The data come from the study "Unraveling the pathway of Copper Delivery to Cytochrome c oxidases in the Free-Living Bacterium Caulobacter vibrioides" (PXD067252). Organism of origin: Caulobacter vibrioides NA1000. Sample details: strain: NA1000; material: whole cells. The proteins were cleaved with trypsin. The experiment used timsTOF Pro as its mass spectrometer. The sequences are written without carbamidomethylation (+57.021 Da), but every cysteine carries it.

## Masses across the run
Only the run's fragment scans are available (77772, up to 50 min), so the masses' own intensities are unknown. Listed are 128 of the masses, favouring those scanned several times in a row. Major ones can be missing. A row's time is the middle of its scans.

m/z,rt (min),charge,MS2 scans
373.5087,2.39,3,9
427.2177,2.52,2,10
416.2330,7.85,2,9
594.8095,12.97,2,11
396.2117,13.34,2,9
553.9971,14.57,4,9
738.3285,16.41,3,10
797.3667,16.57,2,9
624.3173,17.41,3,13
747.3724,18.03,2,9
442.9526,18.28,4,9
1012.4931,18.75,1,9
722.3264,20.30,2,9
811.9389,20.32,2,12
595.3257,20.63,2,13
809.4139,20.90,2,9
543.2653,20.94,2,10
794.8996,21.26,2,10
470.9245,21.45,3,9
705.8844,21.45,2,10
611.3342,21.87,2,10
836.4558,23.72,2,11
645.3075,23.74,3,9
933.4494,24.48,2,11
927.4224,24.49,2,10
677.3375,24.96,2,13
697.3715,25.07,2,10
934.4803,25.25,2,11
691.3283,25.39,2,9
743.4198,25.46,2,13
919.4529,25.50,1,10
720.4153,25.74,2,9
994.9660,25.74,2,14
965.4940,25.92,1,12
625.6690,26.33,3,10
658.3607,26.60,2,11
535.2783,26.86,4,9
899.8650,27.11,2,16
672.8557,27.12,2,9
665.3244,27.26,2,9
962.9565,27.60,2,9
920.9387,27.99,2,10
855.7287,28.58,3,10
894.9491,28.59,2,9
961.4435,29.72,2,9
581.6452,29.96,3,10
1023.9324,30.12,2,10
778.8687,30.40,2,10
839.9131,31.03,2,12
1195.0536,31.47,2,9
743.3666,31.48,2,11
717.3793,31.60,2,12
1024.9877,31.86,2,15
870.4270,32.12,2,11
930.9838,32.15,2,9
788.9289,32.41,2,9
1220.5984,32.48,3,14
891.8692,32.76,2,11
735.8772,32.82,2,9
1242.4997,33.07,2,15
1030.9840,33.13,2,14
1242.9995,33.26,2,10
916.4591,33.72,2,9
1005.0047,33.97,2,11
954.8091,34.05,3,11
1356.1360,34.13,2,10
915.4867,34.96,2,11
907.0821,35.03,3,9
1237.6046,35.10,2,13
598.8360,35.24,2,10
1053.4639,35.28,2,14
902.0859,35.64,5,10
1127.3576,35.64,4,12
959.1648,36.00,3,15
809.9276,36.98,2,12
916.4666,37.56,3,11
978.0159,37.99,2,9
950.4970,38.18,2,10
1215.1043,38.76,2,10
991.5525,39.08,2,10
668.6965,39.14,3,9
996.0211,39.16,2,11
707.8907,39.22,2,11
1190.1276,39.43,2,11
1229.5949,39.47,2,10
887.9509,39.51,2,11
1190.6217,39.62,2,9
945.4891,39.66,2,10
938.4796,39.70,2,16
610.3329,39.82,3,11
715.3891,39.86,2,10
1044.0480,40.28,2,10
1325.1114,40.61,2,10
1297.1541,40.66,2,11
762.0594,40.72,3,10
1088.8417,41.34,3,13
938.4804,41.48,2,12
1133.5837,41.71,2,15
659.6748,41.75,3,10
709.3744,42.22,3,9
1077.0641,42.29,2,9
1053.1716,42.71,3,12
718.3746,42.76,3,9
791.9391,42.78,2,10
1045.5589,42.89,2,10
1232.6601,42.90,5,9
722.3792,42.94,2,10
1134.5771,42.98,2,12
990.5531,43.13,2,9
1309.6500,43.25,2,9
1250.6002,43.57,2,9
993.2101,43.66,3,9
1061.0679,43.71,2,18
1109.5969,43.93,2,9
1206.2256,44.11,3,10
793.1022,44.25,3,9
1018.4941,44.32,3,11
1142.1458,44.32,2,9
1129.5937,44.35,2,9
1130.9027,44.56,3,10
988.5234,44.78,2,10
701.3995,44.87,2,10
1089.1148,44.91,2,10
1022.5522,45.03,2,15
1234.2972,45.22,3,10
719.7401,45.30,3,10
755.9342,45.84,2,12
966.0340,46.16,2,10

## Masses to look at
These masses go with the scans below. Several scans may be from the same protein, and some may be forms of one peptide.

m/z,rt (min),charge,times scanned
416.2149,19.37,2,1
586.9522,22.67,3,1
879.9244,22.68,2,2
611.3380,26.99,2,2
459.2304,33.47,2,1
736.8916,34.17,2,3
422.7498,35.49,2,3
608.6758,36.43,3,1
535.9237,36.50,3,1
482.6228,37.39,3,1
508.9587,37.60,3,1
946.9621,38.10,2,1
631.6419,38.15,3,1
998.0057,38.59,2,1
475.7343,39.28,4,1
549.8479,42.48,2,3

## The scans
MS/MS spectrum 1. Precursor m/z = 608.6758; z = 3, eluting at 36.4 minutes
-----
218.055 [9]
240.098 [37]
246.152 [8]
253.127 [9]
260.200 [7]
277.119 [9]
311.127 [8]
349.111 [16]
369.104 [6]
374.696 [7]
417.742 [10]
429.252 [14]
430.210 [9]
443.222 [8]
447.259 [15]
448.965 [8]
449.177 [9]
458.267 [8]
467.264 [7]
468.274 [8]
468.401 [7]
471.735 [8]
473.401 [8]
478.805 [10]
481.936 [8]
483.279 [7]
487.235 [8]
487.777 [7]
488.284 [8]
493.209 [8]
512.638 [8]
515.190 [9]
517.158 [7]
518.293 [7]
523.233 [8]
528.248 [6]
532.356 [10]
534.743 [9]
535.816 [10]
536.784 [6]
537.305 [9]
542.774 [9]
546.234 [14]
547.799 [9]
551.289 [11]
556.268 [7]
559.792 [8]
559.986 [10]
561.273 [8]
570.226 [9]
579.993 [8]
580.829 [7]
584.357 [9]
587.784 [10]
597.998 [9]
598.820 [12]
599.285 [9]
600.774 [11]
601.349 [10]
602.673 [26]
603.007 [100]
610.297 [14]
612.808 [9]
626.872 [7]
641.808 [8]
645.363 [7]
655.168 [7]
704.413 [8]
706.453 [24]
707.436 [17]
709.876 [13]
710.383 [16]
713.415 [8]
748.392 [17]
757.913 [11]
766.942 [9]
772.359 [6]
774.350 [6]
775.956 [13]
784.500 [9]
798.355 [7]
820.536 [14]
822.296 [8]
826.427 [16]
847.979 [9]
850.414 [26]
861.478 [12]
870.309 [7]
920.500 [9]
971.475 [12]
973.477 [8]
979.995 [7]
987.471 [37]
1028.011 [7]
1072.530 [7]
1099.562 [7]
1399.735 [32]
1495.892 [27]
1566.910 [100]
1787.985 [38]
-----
Marked peaks:
* 240.098 = b2-18
* 260.200 = y2
* 447.259 = internal-LVSF
* 478.805 = y8^2
* 535.816 = y9^2
* 551.289 = b10-17^2
* 559.792 = b10^2
* 584.357 = y10^2
* 602.673 = p-18^3
* 603.007 = p-17^3
* 704.413 = y12-17^2
* 706.453 = y6
* 847.979 = y15^2
* 850.414 = b8-18
* 987.471 = b9-18
* 1399.735 = b13-18
* 1495.892 = y13
* 1566.910 = y14
Best match: EQAATRPNHLLVSFLK
ID confidence: confident
From: DUF1697 domain-containing protein (CCNA_02193, A0A0H3C982)

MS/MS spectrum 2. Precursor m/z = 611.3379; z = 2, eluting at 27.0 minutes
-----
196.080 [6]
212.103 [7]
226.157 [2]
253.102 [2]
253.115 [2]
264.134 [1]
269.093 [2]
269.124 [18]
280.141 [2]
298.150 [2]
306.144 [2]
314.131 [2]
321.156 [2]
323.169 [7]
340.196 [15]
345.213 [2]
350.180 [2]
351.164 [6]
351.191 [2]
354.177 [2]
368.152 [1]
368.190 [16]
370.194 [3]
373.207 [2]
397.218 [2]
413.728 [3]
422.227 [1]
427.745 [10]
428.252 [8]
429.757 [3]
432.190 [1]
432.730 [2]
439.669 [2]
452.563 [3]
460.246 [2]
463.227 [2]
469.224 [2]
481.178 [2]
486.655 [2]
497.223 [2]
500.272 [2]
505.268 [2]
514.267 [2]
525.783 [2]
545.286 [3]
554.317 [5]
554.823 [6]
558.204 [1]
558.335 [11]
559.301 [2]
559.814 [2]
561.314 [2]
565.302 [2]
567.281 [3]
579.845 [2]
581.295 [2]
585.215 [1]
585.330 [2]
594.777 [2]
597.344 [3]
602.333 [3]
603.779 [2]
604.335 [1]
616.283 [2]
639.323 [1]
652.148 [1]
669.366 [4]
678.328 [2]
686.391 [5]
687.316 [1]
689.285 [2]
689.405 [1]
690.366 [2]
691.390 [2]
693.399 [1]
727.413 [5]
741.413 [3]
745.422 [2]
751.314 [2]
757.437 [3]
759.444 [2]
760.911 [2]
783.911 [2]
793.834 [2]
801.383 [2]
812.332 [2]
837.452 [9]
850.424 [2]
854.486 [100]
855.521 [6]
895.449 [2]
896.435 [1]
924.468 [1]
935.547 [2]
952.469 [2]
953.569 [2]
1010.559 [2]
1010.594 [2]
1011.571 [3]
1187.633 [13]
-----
Marked peaks:
* 212.103 = b2
* 269.124 = b3
* 340.196 = a4
* 350.180 = b4-18
* 351.164 = b4-17
* 354.177 = internal-PAQG
* 368.190 = b4
* 427.745 = y8^2
* 554.317 = y11^2
* 554.823 = y11^2+i
* 558.335 = y5
* 602.333 = p-18^2
* 669.366 = y6-17
* 686.391 = y6
* 757.437 = y7
* 837.452 = y8-17
* 854.486 = y8
* 1010.559 = y10
Best match: NPGVPAQGLNVR
ID confidence: confident
From: Ribonuclease T2 (CCNA_00030, A0A0H3C3L9)

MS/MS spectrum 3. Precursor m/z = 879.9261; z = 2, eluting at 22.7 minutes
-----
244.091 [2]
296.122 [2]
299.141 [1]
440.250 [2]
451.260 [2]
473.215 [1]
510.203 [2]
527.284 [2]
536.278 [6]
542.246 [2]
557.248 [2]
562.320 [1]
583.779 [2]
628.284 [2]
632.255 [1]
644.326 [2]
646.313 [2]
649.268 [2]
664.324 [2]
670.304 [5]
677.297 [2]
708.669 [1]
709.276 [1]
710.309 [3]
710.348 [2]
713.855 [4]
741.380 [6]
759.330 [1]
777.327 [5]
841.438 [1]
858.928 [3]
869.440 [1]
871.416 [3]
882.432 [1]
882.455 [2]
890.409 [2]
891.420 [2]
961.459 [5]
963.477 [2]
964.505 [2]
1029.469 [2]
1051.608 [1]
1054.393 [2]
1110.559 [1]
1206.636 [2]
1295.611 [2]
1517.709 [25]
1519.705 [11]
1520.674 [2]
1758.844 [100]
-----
Marked peaks:
* 473.215 = internal-AIQC
* 536.278 = y9-18^2
* 632.255 = y5-17
* 646.313 = y11^2
* 649.268 = y5
* 670.304 = b7
* 759.330 = y6-18
* 777.327 = y6
* 841.438 = a9
* 869.440 = b9
* 871.416 = p-17^2
* 890.409 = y7
* 891.420 = y7+i
* 961.459 = y8
* 964.505 = b10-18
* 1110.559 = b11
* 1517.709 = y13
* 1758.844 = p
Best match: AGIPESDKAIQCEANR
ID confidence: fairly confident
From: Ribonuclease T2 (CCNA_00030, A0A0H3C3L9)

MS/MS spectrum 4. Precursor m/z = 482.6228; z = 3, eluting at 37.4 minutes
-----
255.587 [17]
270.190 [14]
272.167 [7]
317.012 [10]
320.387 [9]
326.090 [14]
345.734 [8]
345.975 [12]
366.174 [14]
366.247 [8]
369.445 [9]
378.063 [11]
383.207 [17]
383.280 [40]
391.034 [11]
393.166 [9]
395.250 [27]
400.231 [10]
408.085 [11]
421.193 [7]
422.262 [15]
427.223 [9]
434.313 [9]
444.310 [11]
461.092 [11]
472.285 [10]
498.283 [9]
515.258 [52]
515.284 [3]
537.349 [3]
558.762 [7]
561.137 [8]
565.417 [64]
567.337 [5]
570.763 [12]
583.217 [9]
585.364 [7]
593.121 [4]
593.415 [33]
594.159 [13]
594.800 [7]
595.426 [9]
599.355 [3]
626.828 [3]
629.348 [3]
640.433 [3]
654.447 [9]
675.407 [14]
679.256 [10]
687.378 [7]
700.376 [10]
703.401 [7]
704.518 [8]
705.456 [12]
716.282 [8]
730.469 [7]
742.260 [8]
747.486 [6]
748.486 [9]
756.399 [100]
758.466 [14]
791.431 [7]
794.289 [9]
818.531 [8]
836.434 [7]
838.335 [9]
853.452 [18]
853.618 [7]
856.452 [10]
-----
Marked peaks:
* 270.190 = b2
* 272.167 = y2
* 345.734 = b6^2
* 366.247 = b3-17
* 383.207 = y3-17
* 383.280 = b3
* 400.231 = y3
* 427.223 = y8^2
* 515.258 = y4
* 565.417 = a5
* 593.415 = b5
* 730.469 = b7-17
* 747.486 = b7
* 756.399 = y7
* 818.531 = b8
* 836.434 = y8-17
* 853.452 = y8
Best match: LRIPLPGAIDQPR
ID confidence: confident
From: Cobalt-zinc-cadmium resistance protein czcA (CCNA_02473, A0A0H3CC70)

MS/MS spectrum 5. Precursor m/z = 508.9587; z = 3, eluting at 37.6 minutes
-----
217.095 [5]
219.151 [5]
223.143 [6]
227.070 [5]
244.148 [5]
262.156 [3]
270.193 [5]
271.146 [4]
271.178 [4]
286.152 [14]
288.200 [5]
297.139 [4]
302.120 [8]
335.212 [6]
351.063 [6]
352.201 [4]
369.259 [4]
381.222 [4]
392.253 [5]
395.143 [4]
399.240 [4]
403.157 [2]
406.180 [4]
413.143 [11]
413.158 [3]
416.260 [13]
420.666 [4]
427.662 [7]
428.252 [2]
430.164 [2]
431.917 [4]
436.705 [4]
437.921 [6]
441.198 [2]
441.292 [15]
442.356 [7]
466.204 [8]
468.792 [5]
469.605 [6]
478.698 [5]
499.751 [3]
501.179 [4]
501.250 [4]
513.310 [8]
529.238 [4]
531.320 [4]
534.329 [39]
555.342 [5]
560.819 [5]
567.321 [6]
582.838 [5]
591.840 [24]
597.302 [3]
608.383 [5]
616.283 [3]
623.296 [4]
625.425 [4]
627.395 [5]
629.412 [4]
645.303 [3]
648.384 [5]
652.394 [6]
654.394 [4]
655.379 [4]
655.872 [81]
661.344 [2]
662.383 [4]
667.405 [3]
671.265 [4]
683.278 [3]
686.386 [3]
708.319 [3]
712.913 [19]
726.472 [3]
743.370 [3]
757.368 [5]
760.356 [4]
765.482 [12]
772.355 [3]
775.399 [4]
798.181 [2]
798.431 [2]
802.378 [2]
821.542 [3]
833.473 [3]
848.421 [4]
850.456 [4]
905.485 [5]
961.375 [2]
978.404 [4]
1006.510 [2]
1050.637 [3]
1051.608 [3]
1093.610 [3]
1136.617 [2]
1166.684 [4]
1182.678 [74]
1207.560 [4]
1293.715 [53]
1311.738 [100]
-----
Marked peaks:
* 270.193 = y2-18
* 271.178 = y2-17
* 288.200 = y2
* 335.212 = y5^2
* 369.259 = internal-VIR
* 399.240 = y3-17
* 416.260 = y3
* 441.198 = b4-17
* 441.292 = y7^2
* 513.310 = y4
* 529.238 = internal-QDWV
* 534.329 = y8^2
* 555.342 = internal-WVIR
* 582.838 = y9-18^2
* 591.840 = y9^2
* 652.394 = y5-17
* 655.872 = y10^2
* 743.370 = b6
* 765.482 = y6-17
* 1050.637 = y8-17
* 1182.678 = y9
* 1293.715 = y10-17
Best match: TLQDWVIRPQLR
ID confidence: confident
From: Cobalt-zinc-cadmium resistance protein czcA (CCNA_02473, A0A0H3CC70)

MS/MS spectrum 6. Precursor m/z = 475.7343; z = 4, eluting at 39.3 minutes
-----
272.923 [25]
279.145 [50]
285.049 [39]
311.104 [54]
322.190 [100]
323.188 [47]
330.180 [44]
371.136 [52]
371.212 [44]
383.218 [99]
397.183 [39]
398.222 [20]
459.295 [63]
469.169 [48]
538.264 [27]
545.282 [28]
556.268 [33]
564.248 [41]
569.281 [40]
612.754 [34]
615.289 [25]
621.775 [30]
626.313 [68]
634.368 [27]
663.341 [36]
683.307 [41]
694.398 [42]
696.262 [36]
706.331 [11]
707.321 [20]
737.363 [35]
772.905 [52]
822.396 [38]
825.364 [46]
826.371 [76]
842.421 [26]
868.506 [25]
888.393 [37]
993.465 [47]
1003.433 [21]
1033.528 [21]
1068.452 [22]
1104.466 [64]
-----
Marked peaks:
* 383.218 = y3
* 612.754 = y11-17^2
* 626.313 = y6
* 888.393 = y8
* 1003.433 = y9
* 1104.466 = y10
Best match: VWLFLHTDDFAGDHAR
ID confidence: fairly confident
From: Glyoxalase family protein (CCNA_02101, A0A0H3C868)

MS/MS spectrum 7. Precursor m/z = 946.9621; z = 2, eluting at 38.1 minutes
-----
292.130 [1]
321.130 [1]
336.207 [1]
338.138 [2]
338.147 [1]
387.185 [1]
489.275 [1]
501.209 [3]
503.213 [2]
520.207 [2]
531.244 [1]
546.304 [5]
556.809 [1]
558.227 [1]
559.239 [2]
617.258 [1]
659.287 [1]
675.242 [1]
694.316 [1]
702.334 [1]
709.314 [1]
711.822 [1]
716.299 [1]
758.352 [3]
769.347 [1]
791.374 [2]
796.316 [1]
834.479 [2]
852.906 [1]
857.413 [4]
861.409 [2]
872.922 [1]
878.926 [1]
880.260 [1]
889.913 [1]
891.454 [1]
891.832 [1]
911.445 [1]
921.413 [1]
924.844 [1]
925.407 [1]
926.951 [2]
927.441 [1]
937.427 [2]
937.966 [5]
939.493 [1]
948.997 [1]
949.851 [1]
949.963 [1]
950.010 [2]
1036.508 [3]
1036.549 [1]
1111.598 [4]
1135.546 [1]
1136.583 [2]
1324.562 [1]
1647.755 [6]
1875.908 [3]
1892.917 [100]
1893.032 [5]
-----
Marked peaks:
* 338.147 = b3
* 501.209 = b4
* 546.304 = y5
* 558.227 = b5
* 659.287 = b6
* 758.352 = b7
* 857.413 = b8
* 937.427 = y8
* 937.966 = p-18^2
* 1036.508 = y9
* 1892.917 = p
Best match: HEAYGTVVVFEDLSGNR
ID confidence: fairly confident
From: Glyoxalase family protein (CCNA_02101, A0A0H3C868)

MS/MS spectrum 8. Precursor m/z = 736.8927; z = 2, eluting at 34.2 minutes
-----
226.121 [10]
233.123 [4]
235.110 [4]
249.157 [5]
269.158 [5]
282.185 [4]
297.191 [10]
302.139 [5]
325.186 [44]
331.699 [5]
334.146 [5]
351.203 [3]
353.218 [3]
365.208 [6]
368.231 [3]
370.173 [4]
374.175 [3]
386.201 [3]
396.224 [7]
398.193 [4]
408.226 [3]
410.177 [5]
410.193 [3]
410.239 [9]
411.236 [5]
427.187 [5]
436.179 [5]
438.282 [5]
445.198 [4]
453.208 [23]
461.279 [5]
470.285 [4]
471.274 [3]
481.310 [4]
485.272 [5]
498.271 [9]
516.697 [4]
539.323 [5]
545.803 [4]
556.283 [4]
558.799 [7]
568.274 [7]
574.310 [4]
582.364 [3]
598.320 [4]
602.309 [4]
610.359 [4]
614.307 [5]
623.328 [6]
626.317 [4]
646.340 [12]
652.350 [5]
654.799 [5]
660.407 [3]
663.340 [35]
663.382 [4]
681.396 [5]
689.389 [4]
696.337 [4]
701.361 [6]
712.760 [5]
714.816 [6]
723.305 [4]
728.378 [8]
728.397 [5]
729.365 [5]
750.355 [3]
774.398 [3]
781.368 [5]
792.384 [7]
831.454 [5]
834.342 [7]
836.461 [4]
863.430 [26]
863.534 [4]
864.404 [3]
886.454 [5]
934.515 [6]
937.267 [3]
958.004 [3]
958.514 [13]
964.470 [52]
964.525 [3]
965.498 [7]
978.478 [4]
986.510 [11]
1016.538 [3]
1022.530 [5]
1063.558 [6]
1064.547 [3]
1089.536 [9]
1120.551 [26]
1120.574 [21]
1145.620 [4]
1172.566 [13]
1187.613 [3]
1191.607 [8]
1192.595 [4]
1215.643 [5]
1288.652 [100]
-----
Marked peaks:
* 282.185 = b3
* 325.186 = internal-PAGV
* 353.218 = b4
* 410.239 = b5
* 436.179 = y3-17
* 453.208 = y3
* 582.364 = a7
* 610.359 = b7
* 663.340 = y5
* 663.382 = b8-18
* 681.396 = b8
* 701.361 = y13^2
* 728.378 = p-17^2
* 792.384 = y6
* 863.430 = y7
* 964.470 = y8
* 1063.558 = y9
* 1120.574 = y10
* 1191.607 = y11
* 1288.652 = y12
Best match: ALPAGVTAEPIYDR
ID confidence: confident
From: Cobalt-zinc-cadmium resistance protein czcA (CCNA_02473, A0A0H3CC70)

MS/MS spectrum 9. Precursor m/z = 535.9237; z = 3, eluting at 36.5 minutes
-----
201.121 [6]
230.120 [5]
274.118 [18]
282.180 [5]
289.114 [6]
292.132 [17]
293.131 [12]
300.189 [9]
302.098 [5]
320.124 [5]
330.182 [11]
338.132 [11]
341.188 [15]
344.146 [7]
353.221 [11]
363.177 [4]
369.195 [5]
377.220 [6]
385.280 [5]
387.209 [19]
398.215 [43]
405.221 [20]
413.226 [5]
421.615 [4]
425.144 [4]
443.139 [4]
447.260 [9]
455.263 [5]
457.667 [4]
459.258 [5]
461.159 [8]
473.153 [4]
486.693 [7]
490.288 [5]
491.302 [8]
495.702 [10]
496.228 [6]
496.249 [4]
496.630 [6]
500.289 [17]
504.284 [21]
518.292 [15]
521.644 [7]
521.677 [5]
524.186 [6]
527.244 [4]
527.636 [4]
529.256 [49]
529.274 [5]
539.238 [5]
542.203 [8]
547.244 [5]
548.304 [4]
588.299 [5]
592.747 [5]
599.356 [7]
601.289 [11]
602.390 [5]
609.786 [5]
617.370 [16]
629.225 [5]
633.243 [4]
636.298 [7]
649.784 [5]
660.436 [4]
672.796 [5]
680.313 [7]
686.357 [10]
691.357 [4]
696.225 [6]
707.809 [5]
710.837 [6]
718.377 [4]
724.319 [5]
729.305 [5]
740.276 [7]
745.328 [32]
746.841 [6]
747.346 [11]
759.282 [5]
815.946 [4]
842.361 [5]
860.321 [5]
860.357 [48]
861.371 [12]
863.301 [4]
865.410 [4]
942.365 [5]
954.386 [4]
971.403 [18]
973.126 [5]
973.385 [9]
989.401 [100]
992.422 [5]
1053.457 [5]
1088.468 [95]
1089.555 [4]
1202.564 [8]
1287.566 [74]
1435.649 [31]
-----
Marked peaks:
* 274.118 = internal-GFS-18
* 292.132 = internal-GFS
* 341.188 = y3
* 344.146 = internal-VED
* 398.215 = y4
* 447.260 = internal-FSLV
* 486.693 = y9-17^2
* 500.289 = b5-18
* 518.292 = b5
* 529.256 = y5
* 599.356 = b6-18
* 617.370 = b6
* 745.328 = y7
* 746.841 = y14^2
* 747.346 = y14^2+i
* 860.357 = y8
* 989.401 = y9
* 1088.468 = y10
* 1435.649 = y13
Best match: LGFSLVEDTDMGHGK
ID confidence: confident
From: Glyoxalase family protein (CCNA_02101, A0A0H3C868)

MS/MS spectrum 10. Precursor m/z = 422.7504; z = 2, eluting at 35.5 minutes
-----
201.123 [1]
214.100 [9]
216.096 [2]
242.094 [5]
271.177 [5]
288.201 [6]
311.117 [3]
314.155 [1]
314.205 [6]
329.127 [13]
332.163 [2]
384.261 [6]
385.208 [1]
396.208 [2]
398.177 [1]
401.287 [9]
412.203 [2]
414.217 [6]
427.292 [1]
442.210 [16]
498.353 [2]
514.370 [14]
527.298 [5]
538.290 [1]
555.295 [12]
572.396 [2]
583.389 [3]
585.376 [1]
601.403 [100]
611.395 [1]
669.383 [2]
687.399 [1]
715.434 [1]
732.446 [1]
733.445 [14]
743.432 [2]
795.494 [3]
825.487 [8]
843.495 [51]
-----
Marked peaks: -
Best match: no peptide assigned

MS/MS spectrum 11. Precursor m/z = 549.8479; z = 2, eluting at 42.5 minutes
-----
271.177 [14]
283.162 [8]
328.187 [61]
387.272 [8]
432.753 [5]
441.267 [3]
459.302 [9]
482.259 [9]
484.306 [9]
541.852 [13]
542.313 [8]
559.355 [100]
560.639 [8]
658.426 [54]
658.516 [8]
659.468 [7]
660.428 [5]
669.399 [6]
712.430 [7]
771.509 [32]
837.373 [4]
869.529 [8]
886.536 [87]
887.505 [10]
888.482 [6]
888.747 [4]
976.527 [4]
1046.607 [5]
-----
Marked peaks:
* 271.177 = y2-17
* 328.187 = b3
* 387.272 = y3
* 441.267 = b4
* 559.355 = y5
* 658.426 = y6
* 712.430 = b7
* 771.509 = y7
* 886.536 = y8
Best match: VLDIVTAVIR
ID confidence: confident
From: Phosphohydrolase, MutT/nudix family (CCNA_01408, A0A0H3C7V2)

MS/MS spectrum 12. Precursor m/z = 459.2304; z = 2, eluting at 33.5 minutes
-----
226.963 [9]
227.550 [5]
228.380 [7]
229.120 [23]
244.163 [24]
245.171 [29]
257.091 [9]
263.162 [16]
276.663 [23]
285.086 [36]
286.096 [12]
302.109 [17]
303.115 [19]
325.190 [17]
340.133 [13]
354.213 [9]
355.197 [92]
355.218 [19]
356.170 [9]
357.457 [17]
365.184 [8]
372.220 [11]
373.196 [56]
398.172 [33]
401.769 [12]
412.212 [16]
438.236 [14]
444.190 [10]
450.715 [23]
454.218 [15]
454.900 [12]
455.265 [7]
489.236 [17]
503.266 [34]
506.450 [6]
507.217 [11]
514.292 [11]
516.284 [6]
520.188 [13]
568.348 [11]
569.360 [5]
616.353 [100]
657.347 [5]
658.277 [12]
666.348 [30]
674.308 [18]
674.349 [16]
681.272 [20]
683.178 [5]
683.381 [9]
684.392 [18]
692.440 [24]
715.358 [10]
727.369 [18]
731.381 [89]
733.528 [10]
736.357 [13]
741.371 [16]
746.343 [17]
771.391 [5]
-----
Marked peaks:
* 244.163 = y2
* 302.109 = b2
* 354.213 = y3-18
* 355.197 = y3-17
* 372.220 = y3
* 450.715 = p-17^2
* 503.266 = y4
* 616.353 = y5
* 674.308 = b5
* 731.381 = y6
Best match: WDLMQPK
ID confidence: confident
From: Glyoxalase family protein (CCNA_02101, A0A0H3C868)

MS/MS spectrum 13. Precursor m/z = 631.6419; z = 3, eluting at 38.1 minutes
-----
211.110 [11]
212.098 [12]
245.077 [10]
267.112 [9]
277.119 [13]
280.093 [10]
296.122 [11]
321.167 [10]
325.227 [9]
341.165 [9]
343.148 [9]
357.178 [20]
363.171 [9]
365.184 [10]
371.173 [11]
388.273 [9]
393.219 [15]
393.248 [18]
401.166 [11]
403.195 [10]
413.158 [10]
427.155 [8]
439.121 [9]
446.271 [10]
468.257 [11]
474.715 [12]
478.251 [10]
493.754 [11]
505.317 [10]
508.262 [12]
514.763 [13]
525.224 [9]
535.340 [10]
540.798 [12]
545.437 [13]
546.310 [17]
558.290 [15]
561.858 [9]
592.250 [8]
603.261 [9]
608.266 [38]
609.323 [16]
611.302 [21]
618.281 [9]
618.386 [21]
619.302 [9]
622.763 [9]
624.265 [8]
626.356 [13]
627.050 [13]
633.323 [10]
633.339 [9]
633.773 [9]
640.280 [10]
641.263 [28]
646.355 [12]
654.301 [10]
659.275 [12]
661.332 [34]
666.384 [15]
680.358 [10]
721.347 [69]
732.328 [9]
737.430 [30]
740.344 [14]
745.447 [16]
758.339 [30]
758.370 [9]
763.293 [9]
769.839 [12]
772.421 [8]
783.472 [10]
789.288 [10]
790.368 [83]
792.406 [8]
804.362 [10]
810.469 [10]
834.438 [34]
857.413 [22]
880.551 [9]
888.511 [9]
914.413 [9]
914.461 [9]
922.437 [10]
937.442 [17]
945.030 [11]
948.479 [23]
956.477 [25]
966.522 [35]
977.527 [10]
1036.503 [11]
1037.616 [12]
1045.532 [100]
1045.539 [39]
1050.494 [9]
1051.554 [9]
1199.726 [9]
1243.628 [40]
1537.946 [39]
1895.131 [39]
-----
The same neutral mass as scan 7, at another charge and at about the same time. Recurring here: that scan's b6, b7, b8, y8 and y9.
Marked peaks:
* 267.112 = b2
* 609.323 = y11-17^2
* 641.263 = b6-18
* 659.275 = b6
* 661.332 = y6
* 740.344 = b7-18
* 758.339 = b7
* 790.368 = y7
* 857.413 = b8
* 937.442 = y8
* 956.477 = b9
* 1036.503 = y9
Best match: HEAYGTVVVFEDLSGNR
ID confidence: fairly confident
From: Glyoxalase family protein (CCNA_02101, A0A0H3C868)

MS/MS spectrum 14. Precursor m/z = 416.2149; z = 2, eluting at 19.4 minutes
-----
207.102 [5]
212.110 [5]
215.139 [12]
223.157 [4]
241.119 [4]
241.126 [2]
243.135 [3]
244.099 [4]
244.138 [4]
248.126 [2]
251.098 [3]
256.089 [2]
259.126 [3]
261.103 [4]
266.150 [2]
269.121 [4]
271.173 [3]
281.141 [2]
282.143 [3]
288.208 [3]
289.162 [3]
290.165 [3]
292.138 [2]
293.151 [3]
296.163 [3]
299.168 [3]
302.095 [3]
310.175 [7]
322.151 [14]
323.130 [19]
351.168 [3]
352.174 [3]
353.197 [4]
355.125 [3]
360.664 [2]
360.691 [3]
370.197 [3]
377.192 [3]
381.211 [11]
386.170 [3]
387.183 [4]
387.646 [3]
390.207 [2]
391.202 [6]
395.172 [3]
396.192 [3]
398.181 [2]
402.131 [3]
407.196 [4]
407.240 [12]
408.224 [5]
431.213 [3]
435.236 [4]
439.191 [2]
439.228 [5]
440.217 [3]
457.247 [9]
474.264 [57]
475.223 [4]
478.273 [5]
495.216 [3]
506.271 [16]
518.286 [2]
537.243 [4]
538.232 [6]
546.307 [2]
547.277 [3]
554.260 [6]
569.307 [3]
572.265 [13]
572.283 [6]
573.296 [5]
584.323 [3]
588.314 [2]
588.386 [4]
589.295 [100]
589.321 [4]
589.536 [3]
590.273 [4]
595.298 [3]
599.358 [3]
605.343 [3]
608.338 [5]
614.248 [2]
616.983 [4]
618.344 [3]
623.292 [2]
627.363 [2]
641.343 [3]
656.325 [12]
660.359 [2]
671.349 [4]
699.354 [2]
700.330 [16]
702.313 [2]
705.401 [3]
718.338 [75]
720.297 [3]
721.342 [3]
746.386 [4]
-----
Marked peaks:
* 215.139 = a2
* 243.135 = b2
* 457.247 = y4-17
* 474.264 = y4
* 572.265 = y5-17
* 589.295 = y5
* 700.330 = y6-18
* 718.338 = y6
Best match: LEDGLER
ID confidence: fairly confident
From: DUF1697 domain-containing protein (CCNA_02193, A0A0H3C982)

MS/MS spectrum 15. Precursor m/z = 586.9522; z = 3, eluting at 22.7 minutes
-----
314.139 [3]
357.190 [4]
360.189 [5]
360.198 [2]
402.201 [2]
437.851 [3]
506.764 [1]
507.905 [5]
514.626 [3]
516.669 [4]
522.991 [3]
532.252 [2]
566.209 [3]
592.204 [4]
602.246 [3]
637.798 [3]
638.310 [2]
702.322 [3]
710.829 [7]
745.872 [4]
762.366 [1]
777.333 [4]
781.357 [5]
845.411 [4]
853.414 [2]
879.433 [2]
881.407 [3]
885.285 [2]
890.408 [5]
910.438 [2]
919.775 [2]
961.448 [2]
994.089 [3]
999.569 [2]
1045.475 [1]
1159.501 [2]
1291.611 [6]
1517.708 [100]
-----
Same neutral mass as scan 3, in a different charge state and at about the same time. Recurring here: that scan's y6, y7, y8 and y13.
Marked peaks:
* 360.198 = y3
* 402.201 = internal-SDKA
* 637.798 = y11-17^2
* 702.322 = y12-17^2
* 710.829 = y12^2
* 777.333 = y6
* 890.408 = y7
* 961.448 = y8
* 1291.611 = y11
* 1517.708 = y13
Best match: AGIPESDKAIQCEANR
ID confidence: fairly confident
From: Ribonuclease T2 (CCNA_00030, A0A0H3C3L9)

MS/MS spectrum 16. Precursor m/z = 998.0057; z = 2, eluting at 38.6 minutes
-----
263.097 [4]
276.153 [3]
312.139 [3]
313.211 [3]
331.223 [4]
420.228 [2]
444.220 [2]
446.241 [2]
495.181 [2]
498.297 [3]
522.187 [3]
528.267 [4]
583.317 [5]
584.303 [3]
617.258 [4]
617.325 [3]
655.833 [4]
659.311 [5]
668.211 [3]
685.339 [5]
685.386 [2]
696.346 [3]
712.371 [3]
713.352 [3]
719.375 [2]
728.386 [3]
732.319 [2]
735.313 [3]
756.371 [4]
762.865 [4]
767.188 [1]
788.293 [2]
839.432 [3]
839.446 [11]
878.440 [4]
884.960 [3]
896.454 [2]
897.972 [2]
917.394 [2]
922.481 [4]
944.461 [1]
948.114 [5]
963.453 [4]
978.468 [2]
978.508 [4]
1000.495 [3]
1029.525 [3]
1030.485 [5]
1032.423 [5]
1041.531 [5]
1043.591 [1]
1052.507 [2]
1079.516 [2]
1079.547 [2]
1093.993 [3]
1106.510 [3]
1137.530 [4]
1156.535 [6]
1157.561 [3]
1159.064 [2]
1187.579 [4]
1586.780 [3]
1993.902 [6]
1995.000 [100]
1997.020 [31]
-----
Marked peaks:
* 313.211 = y2-18
* 331.223 = y2
* 446.241 = y3
* 655.833 = y12^2
* 685.339 = b6
* 712.371 = y13^2
* 728.386 = a7
* 756.371 = b7
* 839.446 = y8
* 897.972 = y16^2
* 1041.531 = b9
* 1156.535 = b10
* 1995.000 = p
Best match: AEIEELAWVDPAAPGDRR
ID confidence: fairly confident
From: Phosphohydrolase, MutT/nudix family (CCNA_01408, A0A0H3C7V2)

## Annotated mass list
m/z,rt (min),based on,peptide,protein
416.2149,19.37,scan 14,LEDGLER,DUF1697 domain-containing protein (A0A0H3C982)
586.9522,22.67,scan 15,AGIPESDKAIQCEANR,Ribonuclease T2 (A0A0H3C3L9)
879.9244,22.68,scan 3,AGIPESDKAIQCEANR,Ribonuclease T2 (A0A0H3C3L9)
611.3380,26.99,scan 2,NPGVPAQGLNVR,Ribonuclease T2 (A0A0H3C3L9)
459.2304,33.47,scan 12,WDLMQPK,Glyoxalase family protein (A0A0H3C868)
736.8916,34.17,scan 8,ALPAGVTAEPIYDR,Cobalt-zinc-cadmium resistance protein czcA (A0A0H3CC70)
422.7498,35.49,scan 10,unknown,-
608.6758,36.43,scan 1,EQAATRPNHLLVSFLK,DUF1697 domain-containing protein (A0A0H3C982)
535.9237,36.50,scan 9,LGFSLVEDTDMGHGK,Glyoxalase family protein (A0A0H3C868)
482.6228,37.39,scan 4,LRIPLPGAIDQPR,Cobalt-zinc-cadmium resistance protein czcA (A0A0H3CC70)
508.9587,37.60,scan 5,TLQDWVIRPQLR,Cobalt-zinc-cadmium resistance protein czcA (A0A0H3CC70)
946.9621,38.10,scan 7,HEAYGTVVVFEDLSGNR,Glyoxalase family protein (A0A0H3C868)
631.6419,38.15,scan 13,HEAYGTVVVFEDLSGNR,Glyoxalase family protein (A0A0H3C868)
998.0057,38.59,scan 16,AEIEELAWVDPAAPGDRR,"Phosphohydrolase, MutT/nudix family (A0A0H3C7V2)"
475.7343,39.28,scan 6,VWLFLHTDDFAGDHAR,Glyoxalase family protein (A0A0H3C868)
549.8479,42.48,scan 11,VLDIVTAVIR,"Phosphohydrolase, MutT/nudix family (A0A0H3C7V2)"

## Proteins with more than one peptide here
- Scans 1 and 14: 2 peptides of DUF1697 domain-containing protein (CCNA_02193, A0A0H3C982). These scans cover residues 58-64 and 91-106 of its 177 residues.
- Scans 2, 3 and 15: 2 peptides of Ribonuclease T2 (CCNA_00030, A0A0H3C3L9). These scans cover residues 73-88 and 188-199 of its 244 residues.
- Scans 4, 5 and 8: 3 peptides of Cobalt-zinc-cadmium resistance protein czcA (CCNA_02473, A0A0H3CC70). These scans cover residues 179-190, 333-346 and 803-815 of its 1057 residues.
- Scans 6, 7, 9, 12 and 13: 4 peptides of Glyoxalase family protein (CCNA_02101, A0A0H3C868). These scans cover residues 26-40, 75-90 and 104-127 of its 128 residues.
- Scans 11 and 16: 2 peptides of Phosphohydrolase, MutT/nudix family (CCNA_01408, A0A0H3C7V2). These scans cover residues 4-13 and 97-114 of its 131 residues.